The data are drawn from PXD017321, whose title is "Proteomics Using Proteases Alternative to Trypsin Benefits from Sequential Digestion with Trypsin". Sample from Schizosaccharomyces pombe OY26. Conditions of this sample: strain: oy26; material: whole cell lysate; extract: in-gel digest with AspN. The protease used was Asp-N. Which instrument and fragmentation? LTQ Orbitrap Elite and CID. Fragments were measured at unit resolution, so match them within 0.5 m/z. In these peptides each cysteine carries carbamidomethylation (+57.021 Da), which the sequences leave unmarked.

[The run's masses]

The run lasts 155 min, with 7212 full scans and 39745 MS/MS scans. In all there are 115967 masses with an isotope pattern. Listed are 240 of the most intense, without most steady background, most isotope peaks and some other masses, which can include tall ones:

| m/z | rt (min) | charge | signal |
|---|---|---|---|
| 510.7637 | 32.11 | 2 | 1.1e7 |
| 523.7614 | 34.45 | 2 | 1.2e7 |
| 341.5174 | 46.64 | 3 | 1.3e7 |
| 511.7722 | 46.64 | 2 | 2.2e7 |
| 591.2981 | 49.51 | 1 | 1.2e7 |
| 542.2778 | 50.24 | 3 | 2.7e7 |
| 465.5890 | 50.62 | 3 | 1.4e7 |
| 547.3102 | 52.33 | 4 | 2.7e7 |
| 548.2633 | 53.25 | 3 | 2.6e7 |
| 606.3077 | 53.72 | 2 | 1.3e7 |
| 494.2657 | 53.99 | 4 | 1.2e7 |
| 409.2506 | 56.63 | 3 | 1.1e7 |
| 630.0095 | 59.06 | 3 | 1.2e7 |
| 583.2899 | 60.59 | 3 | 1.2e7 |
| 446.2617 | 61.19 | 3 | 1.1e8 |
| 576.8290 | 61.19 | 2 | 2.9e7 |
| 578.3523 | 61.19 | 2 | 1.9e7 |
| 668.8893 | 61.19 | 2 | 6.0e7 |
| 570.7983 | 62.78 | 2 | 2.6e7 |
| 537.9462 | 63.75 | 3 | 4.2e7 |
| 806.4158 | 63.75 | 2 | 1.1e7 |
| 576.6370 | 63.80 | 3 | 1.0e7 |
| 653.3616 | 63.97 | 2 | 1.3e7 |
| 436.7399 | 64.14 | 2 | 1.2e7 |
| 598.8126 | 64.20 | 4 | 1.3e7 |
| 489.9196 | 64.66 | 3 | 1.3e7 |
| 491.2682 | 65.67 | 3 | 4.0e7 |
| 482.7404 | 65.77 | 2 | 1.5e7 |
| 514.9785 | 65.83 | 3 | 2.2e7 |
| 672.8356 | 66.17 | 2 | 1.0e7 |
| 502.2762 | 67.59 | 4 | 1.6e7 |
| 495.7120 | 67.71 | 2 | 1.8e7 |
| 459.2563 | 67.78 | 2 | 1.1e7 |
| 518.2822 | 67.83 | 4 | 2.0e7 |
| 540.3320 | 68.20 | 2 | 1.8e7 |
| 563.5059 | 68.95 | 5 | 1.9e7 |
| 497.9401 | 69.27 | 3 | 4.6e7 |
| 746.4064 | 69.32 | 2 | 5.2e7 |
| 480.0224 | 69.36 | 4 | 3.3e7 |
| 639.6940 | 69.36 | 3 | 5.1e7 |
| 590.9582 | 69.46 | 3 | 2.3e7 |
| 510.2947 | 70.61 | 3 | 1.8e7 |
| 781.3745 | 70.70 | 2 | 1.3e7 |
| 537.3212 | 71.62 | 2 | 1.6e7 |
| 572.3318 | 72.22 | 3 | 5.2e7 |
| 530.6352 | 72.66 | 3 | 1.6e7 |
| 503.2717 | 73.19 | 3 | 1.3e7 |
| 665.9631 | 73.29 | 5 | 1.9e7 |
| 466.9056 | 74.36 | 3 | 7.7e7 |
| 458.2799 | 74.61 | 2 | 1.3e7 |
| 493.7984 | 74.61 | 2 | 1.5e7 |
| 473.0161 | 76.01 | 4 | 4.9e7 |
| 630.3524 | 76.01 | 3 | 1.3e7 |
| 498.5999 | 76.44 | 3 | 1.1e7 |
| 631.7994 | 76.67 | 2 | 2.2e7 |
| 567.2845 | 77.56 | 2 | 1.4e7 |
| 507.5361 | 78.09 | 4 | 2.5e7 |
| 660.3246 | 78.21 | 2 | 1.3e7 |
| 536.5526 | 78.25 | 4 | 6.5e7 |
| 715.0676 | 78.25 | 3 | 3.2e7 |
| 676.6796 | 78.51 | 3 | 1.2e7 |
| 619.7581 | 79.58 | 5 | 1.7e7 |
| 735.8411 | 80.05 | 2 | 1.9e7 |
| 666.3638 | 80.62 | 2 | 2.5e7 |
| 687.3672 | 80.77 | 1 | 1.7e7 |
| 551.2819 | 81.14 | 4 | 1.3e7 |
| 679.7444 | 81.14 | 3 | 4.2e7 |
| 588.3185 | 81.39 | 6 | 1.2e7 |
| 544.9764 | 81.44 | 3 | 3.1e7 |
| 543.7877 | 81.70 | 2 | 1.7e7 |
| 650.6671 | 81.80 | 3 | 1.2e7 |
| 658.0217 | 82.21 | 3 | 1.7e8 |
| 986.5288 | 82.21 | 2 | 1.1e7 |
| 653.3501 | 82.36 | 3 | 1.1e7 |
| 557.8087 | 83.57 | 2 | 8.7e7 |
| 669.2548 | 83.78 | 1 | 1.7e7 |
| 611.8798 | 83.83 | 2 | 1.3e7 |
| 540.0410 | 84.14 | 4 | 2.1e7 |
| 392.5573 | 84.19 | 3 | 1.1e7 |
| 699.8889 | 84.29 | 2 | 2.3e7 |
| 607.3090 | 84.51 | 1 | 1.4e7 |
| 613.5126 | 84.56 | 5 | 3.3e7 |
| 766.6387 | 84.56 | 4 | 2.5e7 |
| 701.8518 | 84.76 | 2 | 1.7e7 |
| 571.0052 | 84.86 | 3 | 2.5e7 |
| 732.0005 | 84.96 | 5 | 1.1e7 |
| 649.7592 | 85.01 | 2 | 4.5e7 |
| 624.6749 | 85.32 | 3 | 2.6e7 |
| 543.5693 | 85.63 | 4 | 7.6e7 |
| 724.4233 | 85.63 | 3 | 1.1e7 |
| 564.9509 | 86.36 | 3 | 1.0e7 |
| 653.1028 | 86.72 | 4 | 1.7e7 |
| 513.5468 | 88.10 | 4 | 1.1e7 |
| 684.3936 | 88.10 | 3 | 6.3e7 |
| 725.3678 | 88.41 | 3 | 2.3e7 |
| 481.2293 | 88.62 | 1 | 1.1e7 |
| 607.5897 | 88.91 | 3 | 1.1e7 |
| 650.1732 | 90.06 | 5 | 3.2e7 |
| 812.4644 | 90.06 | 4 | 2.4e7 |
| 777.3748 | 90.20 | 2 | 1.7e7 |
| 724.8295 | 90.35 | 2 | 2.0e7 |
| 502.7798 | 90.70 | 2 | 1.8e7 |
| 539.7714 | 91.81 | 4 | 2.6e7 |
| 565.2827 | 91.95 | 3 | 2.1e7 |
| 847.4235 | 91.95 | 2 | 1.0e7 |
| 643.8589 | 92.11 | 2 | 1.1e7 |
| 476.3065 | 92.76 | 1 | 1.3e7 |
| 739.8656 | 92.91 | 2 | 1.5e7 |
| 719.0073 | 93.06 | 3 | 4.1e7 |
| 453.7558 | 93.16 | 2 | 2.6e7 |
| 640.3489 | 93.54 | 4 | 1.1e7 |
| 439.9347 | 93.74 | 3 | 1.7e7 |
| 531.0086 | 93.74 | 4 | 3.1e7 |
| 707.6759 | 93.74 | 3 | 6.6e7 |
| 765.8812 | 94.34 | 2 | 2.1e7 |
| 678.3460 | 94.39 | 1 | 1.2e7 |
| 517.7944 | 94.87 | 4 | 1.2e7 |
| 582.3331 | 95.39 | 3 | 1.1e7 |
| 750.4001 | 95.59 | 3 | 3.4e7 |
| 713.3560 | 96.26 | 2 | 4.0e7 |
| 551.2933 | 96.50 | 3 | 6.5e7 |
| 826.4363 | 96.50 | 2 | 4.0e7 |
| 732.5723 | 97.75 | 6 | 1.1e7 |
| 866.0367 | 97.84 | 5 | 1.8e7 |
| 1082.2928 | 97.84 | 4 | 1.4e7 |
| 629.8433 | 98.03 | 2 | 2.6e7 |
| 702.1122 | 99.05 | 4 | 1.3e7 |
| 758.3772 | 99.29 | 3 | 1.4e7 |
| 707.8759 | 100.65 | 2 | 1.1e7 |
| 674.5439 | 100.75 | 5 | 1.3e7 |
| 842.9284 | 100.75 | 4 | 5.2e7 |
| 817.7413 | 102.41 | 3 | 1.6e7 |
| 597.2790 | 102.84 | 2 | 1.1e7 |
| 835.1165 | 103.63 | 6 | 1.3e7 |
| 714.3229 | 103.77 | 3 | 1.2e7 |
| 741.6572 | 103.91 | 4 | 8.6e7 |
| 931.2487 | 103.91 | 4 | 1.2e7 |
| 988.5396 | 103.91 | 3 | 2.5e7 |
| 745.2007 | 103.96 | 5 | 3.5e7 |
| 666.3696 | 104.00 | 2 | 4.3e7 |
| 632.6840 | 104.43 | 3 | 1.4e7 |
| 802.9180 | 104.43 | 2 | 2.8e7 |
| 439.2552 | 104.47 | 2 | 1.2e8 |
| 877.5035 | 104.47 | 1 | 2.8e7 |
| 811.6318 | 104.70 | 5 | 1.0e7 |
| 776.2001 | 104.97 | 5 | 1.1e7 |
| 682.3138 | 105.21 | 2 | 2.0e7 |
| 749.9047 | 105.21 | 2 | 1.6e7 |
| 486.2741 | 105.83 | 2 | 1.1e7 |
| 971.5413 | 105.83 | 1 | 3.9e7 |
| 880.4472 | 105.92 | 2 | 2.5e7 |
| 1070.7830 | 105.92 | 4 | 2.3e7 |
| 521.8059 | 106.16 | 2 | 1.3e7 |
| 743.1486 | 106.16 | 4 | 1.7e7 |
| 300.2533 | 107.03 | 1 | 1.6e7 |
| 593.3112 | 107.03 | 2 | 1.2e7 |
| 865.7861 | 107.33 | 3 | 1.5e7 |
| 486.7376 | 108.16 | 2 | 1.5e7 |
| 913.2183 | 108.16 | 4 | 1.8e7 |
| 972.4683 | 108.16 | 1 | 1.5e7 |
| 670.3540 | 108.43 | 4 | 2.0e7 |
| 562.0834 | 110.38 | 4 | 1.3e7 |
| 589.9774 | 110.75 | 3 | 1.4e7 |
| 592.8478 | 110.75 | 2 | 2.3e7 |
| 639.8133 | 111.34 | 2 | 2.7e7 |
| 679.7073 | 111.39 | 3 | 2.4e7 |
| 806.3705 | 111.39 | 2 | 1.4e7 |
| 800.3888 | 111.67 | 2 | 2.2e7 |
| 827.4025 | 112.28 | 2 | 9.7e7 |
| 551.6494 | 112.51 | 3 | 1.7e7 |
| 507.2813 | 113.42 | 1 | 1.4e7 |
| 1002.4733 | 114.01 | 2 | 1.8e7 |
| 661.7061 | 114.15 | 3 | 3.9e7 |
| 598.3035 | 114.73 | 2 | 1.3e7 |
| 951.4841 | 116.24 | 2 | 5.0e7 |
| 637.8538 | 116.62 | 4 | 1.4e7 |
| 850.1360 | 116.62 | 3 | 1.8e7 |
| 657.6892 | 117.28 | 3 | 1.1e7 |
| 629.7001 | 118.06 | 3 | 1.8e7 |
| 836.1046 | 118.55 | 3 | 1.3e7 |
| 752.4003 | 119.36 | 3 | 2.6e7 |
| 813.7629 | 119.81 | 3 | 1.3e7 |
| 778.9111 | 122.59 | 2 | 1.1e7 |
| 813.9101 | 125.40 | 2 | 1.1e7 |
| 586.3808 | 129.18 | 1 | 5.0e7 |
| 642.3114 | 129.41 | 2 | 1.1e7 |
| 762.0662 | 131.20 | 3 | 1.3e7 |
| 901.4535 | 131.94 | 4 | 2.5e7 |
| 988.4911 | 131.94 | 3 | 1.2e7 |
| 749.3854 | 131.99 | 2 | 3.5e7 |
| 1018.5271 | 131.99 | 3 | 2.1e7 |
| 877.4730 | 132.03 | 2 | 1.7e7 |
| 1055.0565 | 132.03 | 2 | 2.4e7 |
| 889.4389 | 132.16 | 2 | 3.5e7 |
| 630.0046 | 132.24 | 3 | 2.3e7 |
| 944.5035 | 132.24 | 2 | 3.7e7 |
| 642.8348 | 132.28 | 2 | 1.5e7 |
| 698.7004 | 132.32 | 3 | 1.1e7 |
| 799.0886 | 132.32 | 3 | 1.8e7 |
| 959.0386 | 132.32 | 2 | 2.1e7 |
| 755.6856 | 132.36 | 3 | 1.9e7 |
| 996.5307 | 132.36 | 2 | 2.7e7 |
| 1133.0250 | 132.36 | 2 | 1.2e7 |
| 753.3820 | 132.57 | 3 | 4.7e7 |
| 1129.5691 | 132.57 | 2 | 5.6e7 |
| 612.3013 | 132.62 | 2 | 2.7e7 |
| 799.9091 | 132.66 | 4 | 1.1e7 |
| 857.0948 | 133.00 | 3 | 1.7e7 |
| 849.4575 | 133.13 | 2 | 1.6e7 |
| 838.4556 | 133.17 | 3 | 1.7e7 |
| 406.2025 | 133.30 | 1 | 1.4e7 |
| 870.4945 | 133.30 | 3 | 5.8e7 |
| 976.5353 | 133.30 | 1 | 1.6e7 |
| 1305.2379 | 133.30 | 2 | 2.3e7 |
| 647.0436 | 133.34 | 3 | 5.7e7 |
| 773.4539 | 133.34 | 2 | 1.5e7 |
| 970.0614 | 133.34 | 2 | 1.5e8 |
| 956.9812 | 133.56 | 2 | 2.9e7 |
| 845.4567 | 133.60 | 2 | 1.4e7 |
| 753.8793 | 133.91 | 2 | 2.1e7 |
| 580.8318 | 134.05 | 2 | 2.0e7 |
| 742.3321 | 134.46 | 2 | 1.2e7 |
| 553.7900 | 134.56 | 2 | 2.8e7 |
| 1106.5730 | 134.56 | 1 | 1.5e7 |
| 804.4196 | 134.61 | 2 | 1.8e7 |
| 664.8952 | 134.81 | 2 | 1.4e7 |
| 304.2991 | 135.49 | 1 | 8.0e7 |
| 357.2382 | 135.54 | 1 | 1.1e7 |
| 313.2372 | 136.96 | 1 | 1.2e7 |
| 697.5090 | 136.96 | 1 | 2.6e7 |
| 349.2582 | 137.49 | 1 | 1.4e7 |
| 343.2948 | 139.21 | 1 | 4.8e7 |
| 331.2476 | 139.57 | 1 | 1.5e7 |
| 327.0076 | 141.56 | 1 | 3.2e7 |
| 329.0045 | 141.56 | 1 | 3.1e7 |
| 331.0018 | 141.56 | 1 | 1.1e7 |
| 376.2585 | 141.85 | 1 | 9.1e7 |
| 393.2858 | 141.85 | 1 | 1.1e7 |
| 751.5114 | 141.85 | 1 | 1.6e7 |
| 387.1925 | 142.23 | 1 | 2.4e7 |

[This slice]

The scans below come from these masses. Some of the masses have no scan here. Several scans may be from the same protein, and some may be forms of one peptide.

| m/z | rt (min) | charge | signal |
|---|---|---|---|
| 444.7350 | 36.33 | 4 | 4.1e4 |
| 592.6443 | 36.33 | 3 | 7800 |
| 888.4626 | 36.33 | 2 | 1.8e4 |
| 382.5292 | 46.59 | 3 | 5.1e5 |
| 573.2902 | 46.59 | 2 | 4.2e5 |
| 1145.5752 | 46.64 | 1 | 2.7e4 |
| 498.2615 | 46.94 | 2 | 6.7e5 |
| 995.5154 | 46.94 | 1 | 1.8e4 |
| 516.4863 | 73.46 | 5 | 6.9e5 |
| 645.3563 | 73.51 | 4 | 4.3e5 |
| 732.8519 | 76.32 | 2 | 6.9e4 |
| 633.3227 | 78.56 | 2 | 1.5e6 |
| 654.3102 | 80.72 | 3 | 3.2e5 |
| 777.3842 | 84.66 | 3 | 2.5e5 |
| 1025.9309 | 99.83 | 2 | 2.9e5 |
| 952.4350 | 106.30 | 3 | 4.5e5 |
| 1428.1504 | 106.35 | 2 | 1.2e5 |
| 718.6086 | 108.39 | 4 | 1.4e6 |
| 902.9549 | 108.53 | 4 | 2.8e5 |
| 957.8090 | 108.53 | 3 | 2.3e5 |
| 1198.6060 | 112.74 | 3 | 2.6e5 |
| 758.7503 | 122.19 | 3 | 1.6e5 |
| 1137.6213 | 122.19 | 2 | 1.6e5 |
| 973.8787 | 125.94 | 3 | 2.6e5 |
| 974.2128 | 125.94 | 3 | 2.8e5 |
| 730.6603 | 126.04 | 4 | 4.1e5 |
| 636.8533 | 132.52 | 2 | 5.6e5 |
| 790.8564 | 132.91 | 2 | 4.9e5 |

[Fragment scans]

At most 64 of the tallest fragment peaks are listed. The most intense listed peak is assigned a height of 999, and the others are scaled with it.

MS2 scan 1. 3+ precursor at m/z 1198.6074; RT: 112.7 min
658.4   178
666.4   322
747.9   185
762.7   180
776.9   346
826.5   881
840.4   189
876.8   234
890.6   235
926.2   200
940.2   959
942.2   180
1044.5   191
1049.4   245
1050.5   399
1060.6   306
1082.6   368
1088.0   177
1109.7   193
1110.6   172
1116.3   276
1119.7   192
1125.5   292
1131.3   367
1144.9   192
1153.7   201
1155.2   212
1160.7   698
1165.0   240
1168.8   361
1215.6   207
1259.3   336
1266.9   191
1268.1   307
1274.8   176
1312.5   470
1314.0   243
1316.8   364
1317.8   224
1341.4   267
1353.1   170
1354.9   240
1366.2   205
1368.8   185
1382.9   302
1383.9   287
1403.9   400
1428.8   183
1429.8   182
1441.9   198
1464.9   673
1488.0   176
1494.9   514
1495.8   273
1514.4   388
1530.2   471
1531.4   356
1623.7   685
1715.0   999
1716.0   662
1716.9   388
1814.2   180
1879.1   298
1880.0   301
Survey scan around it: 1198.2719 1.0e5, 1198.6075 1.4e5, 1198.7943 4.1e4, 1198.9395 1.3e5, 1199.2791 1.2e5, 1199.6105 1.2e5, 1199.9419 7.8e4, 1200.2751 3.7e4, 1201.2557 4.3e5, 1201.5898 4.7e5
Candidate: DLPLKVYGPECHISGIVPMGLGKAPVEAEWQMA selected as M+1
Match probability: 90%
From: Probable ATP-citrate synthase subunit 2 (SPAC22A12.16, O13907)
Peak labels: b6 = 666.4 | b16++ = 890.6 | b17++ = 940.2 | y9 = 1060.6 | b20++ or b30+++ = 1082.6 | y10 = 1131.3 | b32+++ = 1168.8 | y12 = 1316.8 | y12 isotope = 1317.8 | y26++ = 1382.9 | b29++ = 1530.2 | y16 = 1715.0 | y16 isotope = 1716.0 | y17 = 1814.2 | b17 = 1879.1 | b17 isotope = 1880.0

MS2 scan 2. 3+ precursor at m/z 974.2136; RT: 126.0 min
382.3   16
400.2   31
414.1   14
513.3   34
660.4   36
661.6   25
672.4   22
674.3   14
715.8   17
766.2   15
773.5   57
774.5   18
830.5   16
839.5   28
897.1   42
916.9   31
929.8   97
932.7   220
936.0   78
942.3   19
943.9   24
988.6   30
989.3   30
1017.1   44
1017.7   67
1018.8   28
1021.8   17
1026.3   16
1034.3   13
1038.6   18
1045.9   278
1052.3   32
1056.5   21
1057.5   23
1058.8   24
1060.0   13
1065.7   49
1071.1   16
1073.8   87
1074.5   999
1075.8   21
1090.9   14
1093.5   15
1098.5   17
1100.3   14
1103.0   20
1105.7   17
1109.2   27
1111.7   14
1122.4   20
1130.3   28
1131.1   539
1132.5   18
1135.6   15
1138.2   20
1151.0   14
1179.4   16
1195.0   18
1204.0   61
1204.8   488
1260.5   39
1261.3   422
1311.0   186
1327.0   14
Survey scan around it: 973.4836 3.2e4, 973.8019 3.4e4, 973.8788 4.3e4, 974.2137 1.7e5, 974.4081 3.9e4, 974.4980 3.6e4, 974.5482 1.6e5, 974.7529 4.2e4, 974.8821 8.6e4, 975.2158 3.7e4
Candidate: DGKVLFIGGGIAN[Deamidated]FTSPAVTFRAIARALG
Match probability: 90%
From: Probable ATP-citrate synthase subunit 2 (SPAC22A12.16, O13907)
Peak labels: b4 = 400.2 | b5 = 513.3 | b6 = 660.4 | b7 = 773.5 | b7 isotope = 774.5 | y16++ = 839.5 | y17++ = 897.1 | y18++ = 932.7 | y28+++ = 936.0 | y19++ = 989.3 | y20++ = 1017.7 | y21++ = 1045.9 | b11 = 1057.5 | y22-H2O++ = 1065.7 | y22++ = 1074.5 | y10 = 1075.8 | y23++ = 1131.1 | y24++ = 1204.8 | y25++ = 1261.3 | y26++ = 1311.0

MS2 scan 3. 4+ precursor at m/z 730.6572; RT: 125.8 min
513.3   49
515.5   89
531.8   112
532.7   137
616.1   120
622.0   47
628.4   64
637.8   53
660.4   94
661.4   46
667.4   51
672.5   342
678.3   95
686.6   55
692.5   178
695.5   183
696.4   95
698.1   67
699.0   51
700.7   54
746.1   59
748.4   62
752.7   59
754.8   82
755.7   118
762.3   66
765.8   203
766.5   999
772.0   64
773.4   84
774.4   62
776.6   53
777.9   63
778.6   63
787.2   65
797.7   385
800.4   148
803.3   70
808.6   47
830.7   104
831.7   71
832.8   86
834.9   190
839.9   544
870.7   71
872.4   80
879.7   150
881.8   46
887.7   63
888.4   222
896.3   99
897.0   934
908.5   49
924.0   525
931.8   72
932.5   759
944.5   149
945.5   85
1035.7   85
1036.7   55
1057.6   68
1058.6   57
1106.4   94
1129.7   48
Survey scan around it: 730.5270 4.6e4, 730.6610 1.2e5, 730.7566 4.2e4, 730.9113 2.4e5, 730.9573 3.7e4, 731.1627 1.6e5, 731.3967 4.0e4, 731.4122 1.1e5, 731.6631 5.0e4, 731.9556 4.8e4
Against scan 2, the neutral mass is about 1.02 Da lighter. Shared peaks include scan 2's b5, b6, b7 and y16++.
Candidate: DGKVLFIGGGIANFTSPAVTFRAIARALG
Match probability: 90%
From: Probable ATP-citrate synthase subunit 2 (SPAC22A12.16, O13907)
Peak labels: b5 = 513.3 | b6 = 660.4 | b6 isotope = 661.4 | b14++ = 695.5 | b15++ = 746.1 | b7 = 773.4 | b8 or y16-H2O++ = 830.7 | y16++ = 839.9 | b10 = 944.5 | b10 isotope = 945.5

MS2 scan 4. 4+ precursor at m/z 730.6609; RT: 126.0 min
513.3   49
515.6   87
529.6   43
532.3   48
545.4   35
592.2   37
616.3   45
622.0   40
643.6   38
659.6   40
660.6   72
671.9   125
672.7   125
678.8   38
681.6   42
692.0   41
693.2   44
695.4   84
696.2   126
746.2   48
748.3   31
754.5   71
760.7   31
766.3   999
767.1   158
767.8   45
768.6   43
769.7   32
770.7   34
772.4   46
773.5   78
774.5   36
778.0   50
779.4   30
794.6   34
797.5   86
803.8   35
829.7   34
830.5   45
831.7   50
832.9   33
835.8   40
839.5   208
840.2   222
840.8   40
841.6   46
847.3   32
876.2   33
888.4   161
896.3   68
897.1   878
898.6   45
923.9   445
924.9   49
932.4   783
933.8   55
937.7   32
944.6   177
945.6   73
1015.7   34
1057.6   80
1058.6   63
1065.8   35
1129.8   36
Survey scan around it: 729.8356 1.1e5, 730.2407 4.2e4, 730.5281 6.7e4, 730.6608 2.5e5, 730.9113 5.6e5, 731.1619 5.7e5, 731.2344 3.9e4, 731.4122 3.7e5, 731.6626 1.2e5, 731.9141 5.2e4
The same precursor as scan 3 and at about the same time. The peaks in common include scan 3's b5, b6, b7, b10, b14++ and y16++.
Candidate: DGKVLFIGGGIANFTSPAVTFRAIARALG
Match probability: 99%
From: Probable ATP-citrate synthase subunit 2 (SPAC22A12.16, O13907)
Peak labels: b5 = 513.3 | b6 = 660.6 | b14++ = 695.4 | y15++ = 766.3 | b7 = 773.5 | b7 isotope = 774.5 | y16++ = 839.5 | y18++ = 932.4 | b10 = 944.6 | b10 isotope = 945.6

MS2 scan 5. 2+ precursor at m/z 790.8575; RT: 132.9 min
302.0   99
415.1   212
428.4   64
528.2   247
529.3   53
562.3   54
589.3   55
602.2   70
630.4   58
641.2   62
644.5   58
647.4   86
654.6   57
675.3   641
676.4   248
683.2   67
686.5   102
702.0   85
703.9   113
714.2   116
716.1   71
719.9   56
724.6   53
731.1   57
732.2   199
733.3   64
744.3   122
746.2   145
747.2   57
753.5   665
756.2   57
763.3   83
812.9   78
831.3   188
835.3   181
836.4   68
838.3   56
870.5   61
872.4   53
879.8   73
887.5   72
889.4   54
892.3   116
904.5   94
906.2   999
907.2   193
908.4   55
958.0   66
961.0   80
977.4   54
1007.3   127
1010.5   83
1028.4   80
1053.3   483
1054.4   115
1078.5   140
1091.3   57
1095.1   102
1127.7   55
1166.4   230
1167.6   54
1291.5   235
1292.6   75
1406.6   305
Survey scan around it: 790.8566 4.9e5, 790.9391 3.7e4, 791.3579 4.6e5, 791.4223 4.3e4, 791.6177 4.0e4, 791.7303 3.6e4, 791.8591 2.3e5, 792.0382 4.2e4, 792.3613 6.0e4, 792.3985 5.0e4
Candidate: DWILFCNEGGVDVG
Match probability: 99%
From: Probable ATP-citrate synthase subunit 2 (SPAC22A12.16, O13907)
Peak labels: b2 = 302.0 | b3 = 415.1 | b4 = 528.2 | b4 isotope = 529.3 | a5 = 647.4 | b5 = 675.3 | b5 isotope = 676.4 | y8 = 746.2 | y8 isotope = 747.2 | b6 = 835.3 | b6 isotope = 836.4 | y9 = 906.2 | y9 isotope = 907.2 | y10 = 1053.3 | y10 isotope = 1054.4 | y11 = 1166.4 | b11 = 1291.5 | b11 isotope = 1292.6 | b12 = 1406.6

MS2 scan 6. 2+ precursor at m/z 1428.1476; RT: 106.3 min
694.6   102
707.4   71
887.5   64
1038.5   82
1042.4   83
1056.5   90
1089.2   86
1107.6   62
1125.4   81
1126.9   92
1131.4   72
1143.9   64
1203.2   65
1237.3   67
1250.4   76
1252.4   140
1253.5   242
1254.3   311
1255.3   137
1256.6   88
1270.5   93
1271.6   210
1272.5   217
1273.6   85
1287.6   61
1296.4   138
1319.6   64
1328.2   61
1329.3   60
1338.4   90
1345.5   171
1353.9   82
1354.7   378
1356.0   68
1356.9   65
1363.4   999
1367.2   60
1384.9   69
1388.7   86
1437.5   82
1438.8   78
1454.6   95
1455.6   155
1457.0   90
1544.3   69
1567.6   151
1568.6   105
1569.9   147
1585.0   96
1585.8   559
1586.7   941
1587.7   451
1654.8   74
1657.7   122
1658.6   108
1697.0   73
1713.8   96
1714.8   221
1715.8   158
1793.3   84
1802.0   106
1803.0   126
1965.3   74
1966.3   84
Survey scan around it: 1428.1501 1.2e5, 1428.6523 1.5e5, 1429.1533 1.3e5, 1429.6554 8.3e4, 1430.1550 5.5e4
Candidate: DELANYGEYSGAPTDGQTYEYAKTVL
Match probability: 60%
From: Probable ATP-citrate synthase subunit 2 (SPAC22A12.16, O13907), if the peptide is right
Peak labels: y6 = 694.6 | b9-NH3 = 1038.5 | b10-NH3 = 1125.4 | b12-H2O = 1252.4 | b12-NH3 = 1253.5 | b12 = 1270.5 | y11 = 1272.5 | y11 isotope = 1273.6 | y14 = 1585.8 | y16 = 1713.8

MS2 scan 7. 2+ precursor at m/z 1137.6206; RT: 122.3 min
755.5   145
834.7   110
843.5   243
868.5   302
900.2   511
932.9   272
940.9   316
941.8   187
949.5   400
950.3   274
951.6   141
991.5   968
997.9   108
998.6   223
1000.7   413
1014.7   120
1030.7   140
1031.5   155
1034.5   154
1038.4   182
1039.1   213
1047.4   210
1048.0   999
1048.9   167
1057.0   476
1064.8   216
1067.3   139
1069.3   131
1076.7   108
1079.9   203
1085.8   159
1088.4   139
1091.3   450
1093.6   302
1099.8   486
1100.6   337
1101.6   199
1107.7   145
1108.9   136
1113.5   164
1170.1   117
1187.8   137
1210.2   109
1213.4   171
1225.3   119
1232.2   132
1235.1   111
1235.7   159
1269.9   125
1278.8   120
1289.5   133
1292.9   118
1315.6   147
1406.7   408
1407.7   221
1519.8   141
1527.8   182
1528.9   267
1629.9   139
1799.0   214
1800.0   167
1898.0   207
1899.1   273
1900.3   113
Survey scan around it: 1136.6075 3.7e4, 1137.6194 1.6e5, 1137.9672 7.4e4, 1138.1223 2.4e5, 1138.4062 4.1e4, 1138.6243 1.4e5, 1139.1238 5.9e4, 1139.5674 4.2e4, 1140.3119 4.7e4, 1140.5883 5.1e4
Candidate: DLIATQLLPNREYTGLVTISG
Match probability: 99%
From: Superoxide dismutase 1 copper chaperone (ccs1, Q10357)
Peak labels: b7 = 755.5 | b15++ = 843.5 | b8 = 868.5 | b16++ = 900.2 | b17++ = 949.5 | b11 = 1235.7 | y13 = 1406.7 | y13 isotope = 1407.7 | y14 = 1519.8 | b13 = 1527.8 | b16 = 1799.0 | b16 isotope = 1800.0 | b17 = 1898.0 | b17 isotope = 1899.1

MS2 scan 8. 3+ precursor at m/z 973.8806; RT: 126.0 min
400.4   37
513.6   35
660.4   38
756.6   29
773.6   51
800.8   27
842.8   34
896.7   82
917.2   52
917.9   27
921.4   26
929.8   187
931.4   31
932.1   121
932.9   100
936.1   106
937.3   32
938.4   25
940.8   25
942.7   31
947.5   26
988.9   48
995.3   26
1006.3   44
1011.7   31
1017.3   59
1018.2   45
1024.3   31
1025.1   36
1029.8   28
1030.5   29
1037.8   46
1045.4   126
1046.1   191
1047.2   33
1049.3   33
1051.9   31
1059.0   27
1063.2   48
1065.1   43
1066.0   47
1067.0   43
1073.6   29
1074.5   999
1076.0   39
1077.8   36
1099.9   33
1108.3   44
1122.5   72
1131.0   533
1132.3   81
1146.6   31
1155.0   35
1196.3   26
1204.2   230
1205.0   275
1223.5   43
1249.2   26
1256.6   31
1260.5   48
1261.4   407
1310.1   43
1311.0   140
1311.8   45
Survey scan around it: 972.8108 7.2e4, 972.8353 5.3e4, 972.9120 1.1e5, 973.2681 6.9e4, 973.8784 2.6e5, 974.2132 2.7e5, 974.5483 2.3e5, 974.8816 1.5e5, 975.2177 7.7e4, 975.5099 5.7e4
Same neutral mass as scan 4, in a different charge state and at about the same time. Shared peaks include that scan's b6, b7 and y18++.
Candidate: DGKVLFIGGGIANFTSPAVTFRAIARALG
Match probability: 90%
From: Probable ATP-citrate synthase subunit 2 (SPAC22A12.16, O13907)
Peak labels: b6 = 660.4 | b7 = 773.6 | y17++ = 896.7 | y28-H2O+++ = 929.8 | y18++ = 932.1 | y21++ = 1045.4 | y22++ = 1074.5 | y23++ = 1131.0 | y24++ = 1204.2

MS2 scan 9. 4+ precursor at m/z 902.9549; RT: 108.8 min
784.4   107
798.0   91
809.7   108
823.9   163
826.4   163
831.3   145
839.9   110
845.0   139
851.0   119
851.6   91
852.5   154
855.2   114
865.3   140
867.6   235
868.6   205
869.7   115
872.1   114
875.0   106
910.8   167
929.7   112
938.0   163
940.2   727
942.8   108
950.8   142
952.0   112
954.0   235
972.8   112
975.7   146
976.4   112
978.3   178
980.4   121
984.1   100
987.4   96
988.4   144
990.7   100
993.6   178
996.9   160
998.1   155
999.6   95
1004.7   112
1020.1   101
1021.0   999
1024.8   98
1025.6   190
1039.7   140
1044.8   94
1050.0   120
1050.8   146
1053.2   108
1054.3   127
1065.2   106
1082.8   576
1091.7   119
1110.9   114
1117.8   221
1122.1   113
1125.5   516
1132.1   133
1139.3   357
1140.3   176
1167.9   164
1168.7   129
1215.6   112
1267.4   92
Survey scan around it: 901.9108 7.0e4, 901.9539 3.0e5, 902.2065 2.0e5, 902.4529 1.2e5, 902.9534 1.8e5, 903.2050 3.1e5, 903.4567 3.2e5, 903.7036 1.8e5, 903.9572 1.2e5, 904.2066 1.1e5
Candidate: DLPLKVYGPECHISGIVPMGLGKAPVEAEWQM[Oxidation]A
Match probability: 25%
Lower-ranked matches: DLPLKVYGPECHISGIVPM[Oxidation]GLGKAPVEAEWQMA, 10%
From: Probable ATP-citrate synthase subunit 2 (SPAC22A12.16, O13907), if the peptide is right
Peak labels for the leading candidate: b17++ = 940.2 | b19++ = 1054.3 | b20++ = 1082.8 | b21++ = 1139.3 | b24++ = 1267.4

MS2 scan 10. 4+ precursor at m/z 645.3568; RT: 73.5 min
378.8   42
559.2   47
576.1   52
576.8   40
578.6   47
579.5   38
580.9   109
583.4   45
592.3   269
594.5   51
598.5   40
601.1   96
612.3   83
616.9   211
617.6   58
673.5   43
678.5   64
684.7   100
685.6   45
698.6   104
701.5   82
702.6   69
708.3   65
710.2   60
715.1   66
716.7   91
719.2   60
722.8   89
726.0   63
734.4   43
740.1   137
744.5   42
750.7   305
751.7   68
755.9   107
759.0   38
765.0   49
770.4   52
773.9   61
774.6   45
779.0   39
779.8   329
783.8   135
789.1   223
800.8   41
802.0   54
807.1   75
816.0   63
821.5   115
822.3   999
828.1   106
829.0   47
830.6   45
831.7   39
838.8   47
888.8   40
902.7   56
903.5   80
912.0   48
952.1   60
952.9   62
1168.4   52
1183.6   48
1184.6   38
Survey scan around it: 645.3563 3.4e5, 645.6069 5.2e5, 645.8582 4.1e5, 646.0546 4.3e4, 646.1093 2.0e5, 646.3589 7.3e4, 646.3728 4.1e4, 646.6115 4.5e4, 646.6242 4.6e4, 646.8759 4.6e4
Candidate: DVFAKVEQEHPWVKETKLVAKP
Match probability: 99%
From: Probable ATP-citrate synthase subunit 2 (SPAC22A12.16, O13907)
Peak labels: b10++ = 592.3 | b17+++ = 684.7 | y12++ = 698.6 | b18+++ = 722.8 | y19+++ = 740.1 | b13++ = 783.8 | y20+++ or b7 = 789.1 | b15++ = 912.0 | b20++ = 1168.4 | b10 = 1183.6 | b10 isotope = 1184.6

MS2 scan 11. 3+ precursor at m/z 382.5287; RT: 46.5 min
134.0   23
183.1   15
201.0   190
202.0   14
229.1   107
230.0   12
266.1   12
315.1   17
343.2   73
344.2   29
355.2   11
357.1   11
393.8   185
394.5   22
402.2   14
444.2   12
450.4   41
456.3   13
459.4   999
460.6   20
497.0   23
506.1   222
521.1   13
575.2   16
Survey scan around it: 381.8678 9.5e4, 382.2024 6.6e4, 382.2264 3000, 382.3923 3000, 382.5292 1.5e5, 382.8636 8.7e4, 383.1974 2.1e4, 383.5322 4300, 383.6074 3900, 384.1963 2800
Candidate: DLMTRGEPRA
Match probability: 90%
From: Probable ATP-citrate synthase subunit 2 (SPAC22A12.16, O13907)
Peak labels: a2 = 201.0 | b2 = 229.1 | y8++ = 459.4

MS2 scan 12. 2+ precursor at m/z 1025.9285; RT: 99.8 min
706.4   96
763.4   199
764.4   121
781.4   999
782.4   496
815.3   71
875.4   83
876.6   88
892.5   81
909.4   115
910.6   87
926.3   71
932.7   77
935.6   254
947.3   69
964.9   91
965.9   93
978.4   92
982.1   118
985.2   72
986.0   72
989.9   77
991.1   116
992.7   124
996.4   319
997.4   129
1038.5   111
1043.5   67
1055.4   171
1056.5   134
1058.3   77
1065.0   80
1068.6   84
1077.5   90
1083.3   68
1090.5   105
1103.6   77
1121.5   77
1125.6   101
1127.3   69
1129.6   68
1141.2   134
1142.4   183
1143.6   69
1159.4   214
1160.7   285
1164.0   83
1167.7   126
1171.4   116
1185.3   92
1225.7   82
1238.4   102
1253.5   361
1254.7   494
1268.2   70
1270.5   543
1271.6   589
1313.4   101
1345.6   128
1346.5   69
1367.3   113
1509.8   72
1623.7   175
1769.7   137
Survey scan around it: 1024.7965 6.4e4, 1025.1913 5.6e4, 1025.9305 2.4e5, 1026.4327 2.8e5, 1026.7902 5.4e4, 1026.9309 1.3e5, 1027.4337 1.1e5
Candidate: DELANYGEYSGAPTDGQTY
Match probability: 90%
From: Probable ATP-citrate synthase subunit 2 (SPAC22A12.16, O13907)
Peak labels: b6 = 706.4 | b7 = 763.4 | b7 isotope = 764.4 | y7 = 781.4 | y7 isotope = 782.4 | b8-NH3 = 875.4 | b8 = 892.5 | y9 = 909.4 | y10-H2O = 978.4 | y10 = 996.4 | y10 isotope = 997.4 | b9-NH3 = 1038.5 | b9 = 1055.4 | b9 isotope = 1056.5 | b10 = 1142.4 | b10 isotope = 1143.6 | y11 = 1159.4 | b12-NH3 = 1253.5 | b12 = 1270.5 | y13 = 1345.6 | y13 isotope = 1346.5 | b16-NH3 = 1623.7

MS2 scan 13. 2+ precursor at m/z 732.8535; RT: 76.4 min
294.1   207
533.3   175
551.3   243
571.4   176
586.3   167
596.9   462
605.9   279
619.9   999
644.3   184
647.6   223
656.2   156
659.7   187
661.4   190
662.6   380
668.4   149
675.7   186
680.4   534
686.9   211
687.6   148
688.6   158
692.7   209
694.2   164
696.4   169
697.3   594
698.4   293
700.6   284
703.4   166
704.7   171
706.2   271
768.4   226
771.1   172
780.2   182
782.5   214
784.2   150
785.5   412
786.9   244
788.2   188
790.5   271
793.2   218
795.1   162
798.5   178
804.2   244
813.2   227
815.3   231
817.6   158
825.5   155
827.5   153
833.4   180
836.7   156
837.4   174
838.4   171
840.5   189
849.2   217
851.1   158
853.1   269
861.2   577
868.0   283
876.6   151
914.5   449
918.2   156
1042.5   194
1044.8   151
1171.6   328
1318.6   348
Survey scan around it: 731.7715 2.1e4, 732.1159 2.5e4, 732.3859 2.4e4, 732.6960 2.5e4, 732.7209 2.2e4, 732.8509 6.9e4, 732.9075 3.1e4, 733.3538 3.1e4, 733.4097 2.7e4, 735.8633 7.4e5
Candidate: DVNKNTLEQEFQ
Match probability: 99%
From: Superoxide dismutase 1 copper chaperone (ccs1, Q10357)
Peak labels: y2 = 294.1 | y4 = 551.3 | b5 = 571.4 | y5 = 680.4 | b7-NH3 = 768.4 | b7 = 785.5 | b8 = 914.5 | b9 = 1042.5 | b10 = 1171.6 | b11 = 1318.6

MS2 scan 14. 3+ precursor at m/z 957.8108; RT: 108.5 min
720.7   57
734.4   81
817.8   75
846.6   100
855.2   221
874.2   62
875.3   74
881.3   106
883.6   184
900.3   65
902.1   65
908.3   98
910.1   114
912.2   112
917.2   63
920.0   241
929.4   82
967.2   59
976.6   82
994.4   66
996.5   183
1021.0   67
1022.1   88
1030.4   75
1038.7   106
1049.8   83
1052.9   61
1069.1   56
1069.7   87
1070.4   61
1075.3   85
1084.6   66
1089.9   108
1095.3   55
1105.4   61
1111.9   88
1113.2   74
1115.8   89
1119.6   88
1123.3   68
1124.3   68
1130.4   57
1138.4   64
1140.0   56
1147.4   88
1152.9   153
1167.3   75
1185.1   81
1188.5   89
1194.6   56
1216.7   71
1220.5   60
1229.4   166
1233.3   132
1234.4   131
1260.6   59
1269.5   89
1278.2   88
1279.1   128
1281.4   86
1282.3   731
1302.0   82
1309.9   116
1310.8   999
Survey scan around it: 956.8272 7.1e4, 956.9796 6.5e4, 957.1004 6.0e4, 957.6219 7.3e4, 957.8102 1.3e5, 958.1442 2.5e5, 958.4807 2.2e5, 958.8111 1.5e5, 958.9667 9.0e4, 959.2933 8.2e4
Candidate: DHGPPMVFPAPFGRELSKEEAYVQGL
Match probability: 99%
From: Probable ATP-citrate synthase subunit 2 (SPAC22A12.16, O13907)
Peak labels: b7 = 734.4 | b8 = 881.3 | y8 = 908.3 | y16++ = 912.2 | y18++ = 996.5 | y19++ = 1069.7 | b20++ = 1111.9 | y20++ = 1119.6 | b21++ = 1147.4 | y21++ = 1185.1 | y22++ = 1233.3 | b23++ = 1278.2

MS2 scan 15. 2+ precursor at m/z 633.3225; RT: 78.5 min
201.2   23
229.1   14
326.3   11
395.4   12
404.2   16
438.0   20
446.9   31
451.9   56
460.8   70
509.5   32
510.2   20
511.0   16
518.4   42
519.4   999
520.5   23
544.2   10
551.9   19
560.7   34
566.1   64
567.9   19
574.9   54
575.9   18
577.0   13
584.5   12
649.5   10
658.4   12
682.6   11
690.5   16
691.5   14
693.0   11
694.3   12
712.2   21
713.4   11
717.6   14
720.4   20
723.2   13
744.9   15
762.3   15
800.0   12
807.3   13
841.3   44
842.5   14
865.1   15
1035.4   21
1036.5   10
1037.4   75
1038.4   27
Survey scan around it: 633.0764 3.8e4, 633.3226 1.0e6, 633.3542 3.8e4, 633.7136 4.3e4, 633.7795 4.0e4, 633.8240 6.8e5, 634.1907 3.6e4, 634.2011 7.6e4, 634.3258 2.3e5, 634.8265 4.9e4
Candidate: DIPVEQHESLV
Match probability: 99%
From: Probable ATP-citrate synthase subunit 2 (SPAC22A12.16, O13907)
Peak labels: y9++ = 519.4 | y6 = 712.2 | y6 isotope = 713.4 | y7 = 841.3 | y7 isotope = 842.5 | b9 = 1035.4 | b9 isotope = 1036.5 | y9 = 1037.4 | y9 isotope = 1038.4

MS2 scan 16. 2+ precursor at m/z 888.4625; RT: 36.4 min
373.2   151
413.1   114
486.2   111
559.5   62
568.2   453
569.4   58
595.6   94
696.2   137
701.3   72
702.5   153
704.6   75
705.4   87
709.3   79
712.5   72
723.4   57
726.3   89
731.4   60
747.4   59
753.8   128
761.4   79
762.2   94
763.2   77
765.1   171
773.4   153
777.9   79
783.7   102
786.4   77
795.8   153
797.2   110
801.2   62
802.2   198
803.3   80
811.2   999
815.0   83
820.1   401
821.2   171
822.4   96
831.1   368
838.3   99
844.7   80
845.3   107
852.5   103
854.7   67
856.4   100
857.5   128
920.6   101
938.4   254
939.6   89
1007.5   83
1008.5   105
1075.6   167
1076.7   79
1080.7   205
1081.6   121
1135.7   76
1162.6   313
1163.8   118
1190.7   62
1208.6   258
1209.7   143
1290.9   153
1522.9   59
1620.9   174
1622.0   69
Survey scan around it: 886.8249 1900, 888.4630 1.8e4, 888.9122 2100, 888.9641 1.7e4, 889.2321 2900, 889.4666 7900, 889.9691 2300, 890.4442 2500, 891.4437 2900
Candidate: DAWLKSHGGKKPSEVH
Match probability: 99%
From: Putative holocytochrome-c1 synthase (SPAC24C9.02c, O13962)
Peak labels: b3 = 373.2 | b4 = 486.2 | y5 = 568.2 | y5 isotope = 569.4 | y6 = 696.2 | b6 = 701.3 | y13++ = 702.5 | b14++ = 761.4 | y14-H2O++ = 786.4 | y14++ = 795.8 | b15++ = 811.2 | y15++ = 831.1 | b7 = 838.3 | y9-H2O = 920.6 | y9 = 938.4 | y9 isotope = 939.6 | y10 = 1075.6 | y10 isotope = 1076.7 | b10 = 1080.7 | b10 isotope = 1081.6 | y11 = 1162.6 | y11 isotope = 1163.8 | b11-H2O = 1190.7 | b11 = 1208.6 | b11 isotope = 1209.7 | y12 = 1290.9 | b15 = 1620.9 | b15 isotope = 1622.0

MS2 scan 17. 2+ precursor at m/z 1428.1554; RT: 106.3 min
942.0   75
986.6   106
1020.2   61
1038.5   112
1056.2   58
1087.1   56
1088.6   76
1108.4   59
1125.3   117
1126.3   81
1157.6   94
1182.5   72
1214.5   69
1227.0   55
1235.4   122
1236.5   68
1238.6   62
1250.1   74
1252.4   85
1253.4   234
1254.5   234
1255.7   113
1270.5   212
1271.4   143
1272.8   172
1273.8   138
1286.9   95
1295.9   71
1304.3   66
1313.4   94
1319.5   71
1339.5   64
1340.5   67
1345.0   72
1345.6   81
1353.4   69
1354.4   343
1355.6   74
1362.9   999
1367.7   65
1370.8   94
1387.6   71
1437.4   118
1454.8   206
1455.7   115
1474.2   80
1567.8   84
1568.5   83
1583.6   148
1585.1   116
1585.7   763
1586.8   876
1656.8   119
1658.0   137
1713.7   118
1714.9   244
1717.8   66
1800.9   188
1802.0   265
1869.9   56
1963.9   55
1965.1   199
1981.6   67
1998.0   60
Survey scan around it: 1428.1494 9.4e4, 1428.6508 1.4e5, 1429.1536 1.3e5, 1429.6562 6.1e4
Against scan 12, the neutral mass is about 804.45 Da heavier. Shared peaks include scan 12's b12. Moved by the same mass: that scan's y7 to 1585.7 (y14 here), y9 to 1713.7 (y16 here), y10 to 1800.9 (y17 here), y11 to 1963.9 (y18 here).
Candidate: DELANYGEYSGAPTDGQTYEYAKTVL
Match probability: 99%
From: Probable ATP-citrate synthase subunit 2 (SPAC22A12.16, O13907)
Peak labels: y8 = 986.6 | b10-NH3 = 1125.3 | b10-NH3 isotope = 1126.3 | b11-NH3 = 1182.5 | b12-H2O = 1252.4 | b12-NH3 = 1253.4 | b12 = 1270.5 | b12 isotope = 1271.4 | y11 = 1272.8 | y11 isotope = 1273.8 | a13 = 1339.5 | b25++ = 1362.9 | b13 = 1367.7 | y25++ = 1370.8 | y12 = 1387.6 | b15 = 1583.6 | y14 = 1585.7 | y14 isotope = 1586.8 | y15 = 1656.8 | y15 isotope = 1658.0 | y16 = 1713.7 | y17 = 1800.9 | b18 = 1869.9 | y18 = 1963.9

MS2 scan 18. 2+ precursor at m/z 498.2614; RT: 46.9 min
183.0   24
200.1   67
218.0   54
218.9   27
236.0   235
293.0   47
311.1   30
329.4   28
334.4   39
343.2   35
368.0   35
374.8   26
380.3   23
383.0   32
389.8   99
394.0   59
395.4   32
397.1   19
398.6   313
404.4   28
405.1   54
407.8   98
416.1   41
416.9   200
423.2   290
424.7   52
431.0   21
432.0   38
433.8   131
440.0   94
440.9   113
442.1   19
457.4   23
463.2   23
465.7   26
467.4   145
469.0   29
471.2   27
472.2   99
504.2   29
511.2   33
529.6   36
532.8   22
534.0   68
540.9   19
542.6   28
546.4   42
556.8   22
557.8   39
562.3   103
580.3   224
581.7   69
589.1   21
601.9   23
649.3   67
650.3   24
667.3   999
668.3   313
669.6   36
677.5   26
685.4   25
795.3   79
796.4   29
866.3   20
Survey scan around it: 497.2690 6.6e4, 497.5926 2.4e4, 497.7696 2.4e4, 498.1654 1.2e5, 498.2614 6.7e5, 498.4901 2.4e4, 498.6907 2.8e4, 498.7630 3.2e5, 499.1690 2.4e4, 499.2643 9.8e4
Candidate: [Acetyl]-SAKSIREY
Match probability: 99%
From: Probable ATP-citrate synthase subunit 2 (SPAC22A12.16, O13907)
Peak labels: b2-H2O = 183.0 | y2-H2O = 293.0 | y6++ = 398.6 | b7++ = 407.8 | b4 = 416.1 | y7++ = 433.8 | y3 = 467.4 | b5-H2O = 511.2 | y4-H2O = 562.3 | y4 = 580.3 | y5-H2O = 649.3 | y5 = 667.3 | y5 isotope = 668.3 | b6 = 685.4 | y6 = 795.3

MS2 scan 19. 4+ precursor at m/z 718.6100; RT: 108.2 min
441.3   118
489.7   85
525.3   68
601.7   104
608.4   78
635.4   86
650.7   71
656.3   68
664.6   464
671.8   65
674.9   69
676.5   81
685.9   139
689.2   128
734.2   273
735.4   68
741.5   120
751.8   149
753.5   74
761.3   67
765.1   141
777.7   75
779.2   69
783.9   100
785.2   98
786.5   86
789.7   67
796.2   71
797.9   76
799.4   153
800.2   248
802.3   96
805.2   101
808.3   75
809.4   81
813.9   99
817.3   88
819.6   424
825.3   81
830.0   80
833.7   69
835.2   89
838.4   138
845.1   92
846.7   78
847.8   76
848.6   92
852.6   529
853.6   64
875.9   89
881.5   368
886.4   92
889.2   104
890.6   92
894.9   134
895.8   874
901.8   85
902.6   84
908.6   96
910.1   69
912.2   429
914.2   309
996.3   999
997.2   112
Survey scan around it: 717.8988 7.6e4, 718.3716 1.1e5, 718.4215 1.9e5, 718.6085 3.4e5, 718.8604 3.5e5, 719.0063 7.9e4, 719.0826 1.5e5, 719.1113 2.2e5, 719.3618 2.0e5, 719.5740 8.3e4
The same neutral mass as scan 14, at another charge and at about the same time. Recurring here: scan 14's b7, b8, y8, y16++ and y18++.
Candidate: DHGPPMVFPAPFGRELSKEEAYVQGL
Match probability: 99%
From: Probable ATP-citrate synthase subunit 2 (SPAC22A12.16, O13907)
Peak labels: b8++ = 441.3 | b9++ = 489.7 | b10++ = 525.3 | b6 = 635.4 | y18+++ = 664.6 | b7 = 734.2 | b7 isotope = 735.4 | b22+++ = 819.6 | b23+++ = 852.6 | b8 = 881.5 | y8 = 908.6 | y16++ = 912.2 | b25+++ = 914.2 | y18++ = 996.3

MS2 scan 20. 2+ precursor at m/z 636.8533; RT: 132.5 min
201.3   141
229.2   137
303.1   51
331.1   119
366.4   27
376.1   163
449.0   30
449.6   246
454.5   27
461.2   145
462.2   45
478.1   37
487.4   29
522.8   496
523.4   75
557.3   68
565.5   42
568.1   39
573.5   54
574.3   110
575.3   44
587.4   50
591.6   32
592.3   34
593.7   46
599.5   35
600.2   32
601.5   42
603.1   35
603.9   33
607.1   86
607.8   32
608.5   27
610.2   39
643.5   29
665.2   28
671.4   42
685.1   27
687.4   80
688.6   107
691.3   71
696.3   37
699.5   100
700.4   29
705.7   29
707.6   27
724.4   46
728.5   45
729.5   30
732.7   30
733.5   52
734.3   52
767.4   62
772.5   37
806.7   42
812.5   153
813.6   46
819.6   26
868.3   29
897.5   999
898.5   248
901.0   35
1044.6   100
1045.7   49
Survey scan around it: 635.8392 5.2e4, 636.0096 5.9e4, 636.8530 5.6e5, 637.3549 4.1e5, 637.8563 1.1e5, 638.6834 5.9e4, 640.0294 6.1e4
Candidate: DLFPILLSAHF
Match probability: 99%
From: Vacuolar membrane protease (SPCC1919.12c, O94479)
Peak labels: a2 = 201.3 | b2 = 229.2 | y2 = 303.1 | b3 = 376.1 | y8++ = 449.6 | y4 = 461.2 | y4 isotope = 462.2 | y9++ = 522.8 | y5 = 574.3 | y5 isotope = 575.3 | a6 = 671.4 | y6 = 687.4 | b6 = 699.5 | b6 isotope = 700.4 | b7 = 812.5 | b7 isotope = 813.6 | y8 = 897.5 | y8 isotope = 898.5 | y9 = 1044.6 | y9 isotope = 1045.7

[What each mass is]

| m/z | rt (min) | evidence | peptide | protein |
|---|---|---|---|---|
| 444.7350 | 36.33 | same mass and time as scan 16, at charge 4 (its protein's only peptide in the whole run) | DAWLKSHGGKKPSEVH | SPAC24C9.02c (rests on one peptide) |
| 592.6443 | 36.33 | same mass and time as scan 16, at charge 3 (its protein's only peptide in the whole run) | DAWLKSHGGKKPSEVH | SPAC24C9.02c (rests on one peptide) |
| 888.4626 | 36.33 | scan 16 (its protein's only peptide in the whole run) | DAWLKSHGGKKPSEVH | SPAC24C9.02c (rests on one peptide) |
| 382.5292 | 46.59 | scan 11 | DLMTRGEPRA | SPAC22A12.16 |
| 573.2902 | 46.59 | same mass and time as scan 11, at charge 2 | DLMTRGEPRA | SPAC22A12.16 |
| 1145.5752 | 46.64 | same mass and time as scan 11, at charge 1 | DLMTRGEPRA | SPAC22A12.16 |
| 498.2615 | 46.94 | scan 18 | [Acetyl]-SAKSIREY | SPAC22A12.16 |
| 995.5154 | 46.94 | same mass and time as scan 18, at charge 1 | [Acetyl]-SAKSIREY | SPAC22A12.16 |
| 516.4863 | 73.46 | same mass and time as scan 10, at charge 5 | DVFAKVEQEHPWVKETKLVAKP | SPAC22A12.16 |
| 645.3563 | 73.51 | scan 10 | DVFAKVEQEHPWVKETKLVAKP | SPAC22A12.16 |
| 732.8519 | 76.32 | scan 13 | DVNKNTLEQEFQ | ccs1 |
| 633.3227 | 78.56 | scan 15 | DIPVEQHESLV | SPAC22A12.16 |
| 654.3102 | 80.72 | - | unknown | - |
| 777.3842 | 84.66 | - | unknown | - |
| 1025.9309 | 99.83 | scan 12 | DELANYGEYSGAPTDGQTY | SPAC22A12.16 |
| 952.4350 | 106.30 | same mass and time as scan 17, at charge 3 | DELANYGEYSGAPTDGQTYEYAKTVL | SPAC22A12.16 |
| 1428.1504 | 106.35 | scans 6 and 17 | DELANYGEYSGAPTDGQTYEYAKTVL | SPAC22A12.16 |
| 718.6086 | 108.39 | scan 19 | DHGPPMVFPAPFGRELSKEEAYVQGL | SPAC22A12.16 |
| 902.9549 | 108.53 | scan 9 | DLPLKVYGPECHISGIVPMGLGKAPVEAEWQM[Oxidation]A (only a guess) | SPAC22A12.16, if the peptide is right |
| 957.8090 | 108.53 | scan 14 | DHGPPMVFPAPFGRELSKEEAYVQGL | SPAC22A12.16 |
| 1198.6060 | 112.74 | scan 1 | DLPLKVYGPECHISGIVPMGLGKAPVEAEWQMA selected as M+1 | SPAC22A12.16 |
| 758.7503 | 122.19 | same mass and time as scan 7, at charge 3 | DLIATQLLPNREYTGLVTISG | ccs1 |
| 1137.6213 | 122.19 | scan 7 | DLIATQLLPNREYTGLVTISG | ccs1 |
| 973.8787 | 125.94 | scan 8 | DGKVLFIGGGIANFTSPAVTFRAIARALG | SPAC22A12.16 |
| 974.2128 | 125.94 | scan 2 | DGKVLFIGGGIAN[Deamidated]FTSPAVTFRAIARALG | SPAC22A12.16 |
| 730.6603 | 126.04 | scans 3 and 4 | DGKVLFIGGGIANFTSPAVTFRAIARALG | SPAC22A12.16 |
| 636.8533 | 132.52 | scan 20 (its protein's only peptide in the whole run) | DLFPILLSAHF | SPCC1919.12c (rests on one peptide) |
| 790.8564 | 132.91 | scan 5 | DWILFCNEGGVDVG | SPAC22A12.16 |

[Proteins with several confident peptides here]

- Scans 1, 2, 3, 4, 5, 8, 10, 11, 12, 14, 15, 17, 18 and 19: 10 peptides of Probable ATP-citrate synthase subunit 2 (SPAC22A12.16, O13907). These scans cover residues 2-9, 66-87, 158-171, 202-212, 291-316, 359-423 and 460-492 of its 492 residues. Scans 6 and 9 may belong here too.
- Scans 7 and 13: 2 peptides of Superoxide dismutase 1 copper chaperone (ccs1, Q10357). These scans cover residues 13-24 and 107-127 of its 297 residues.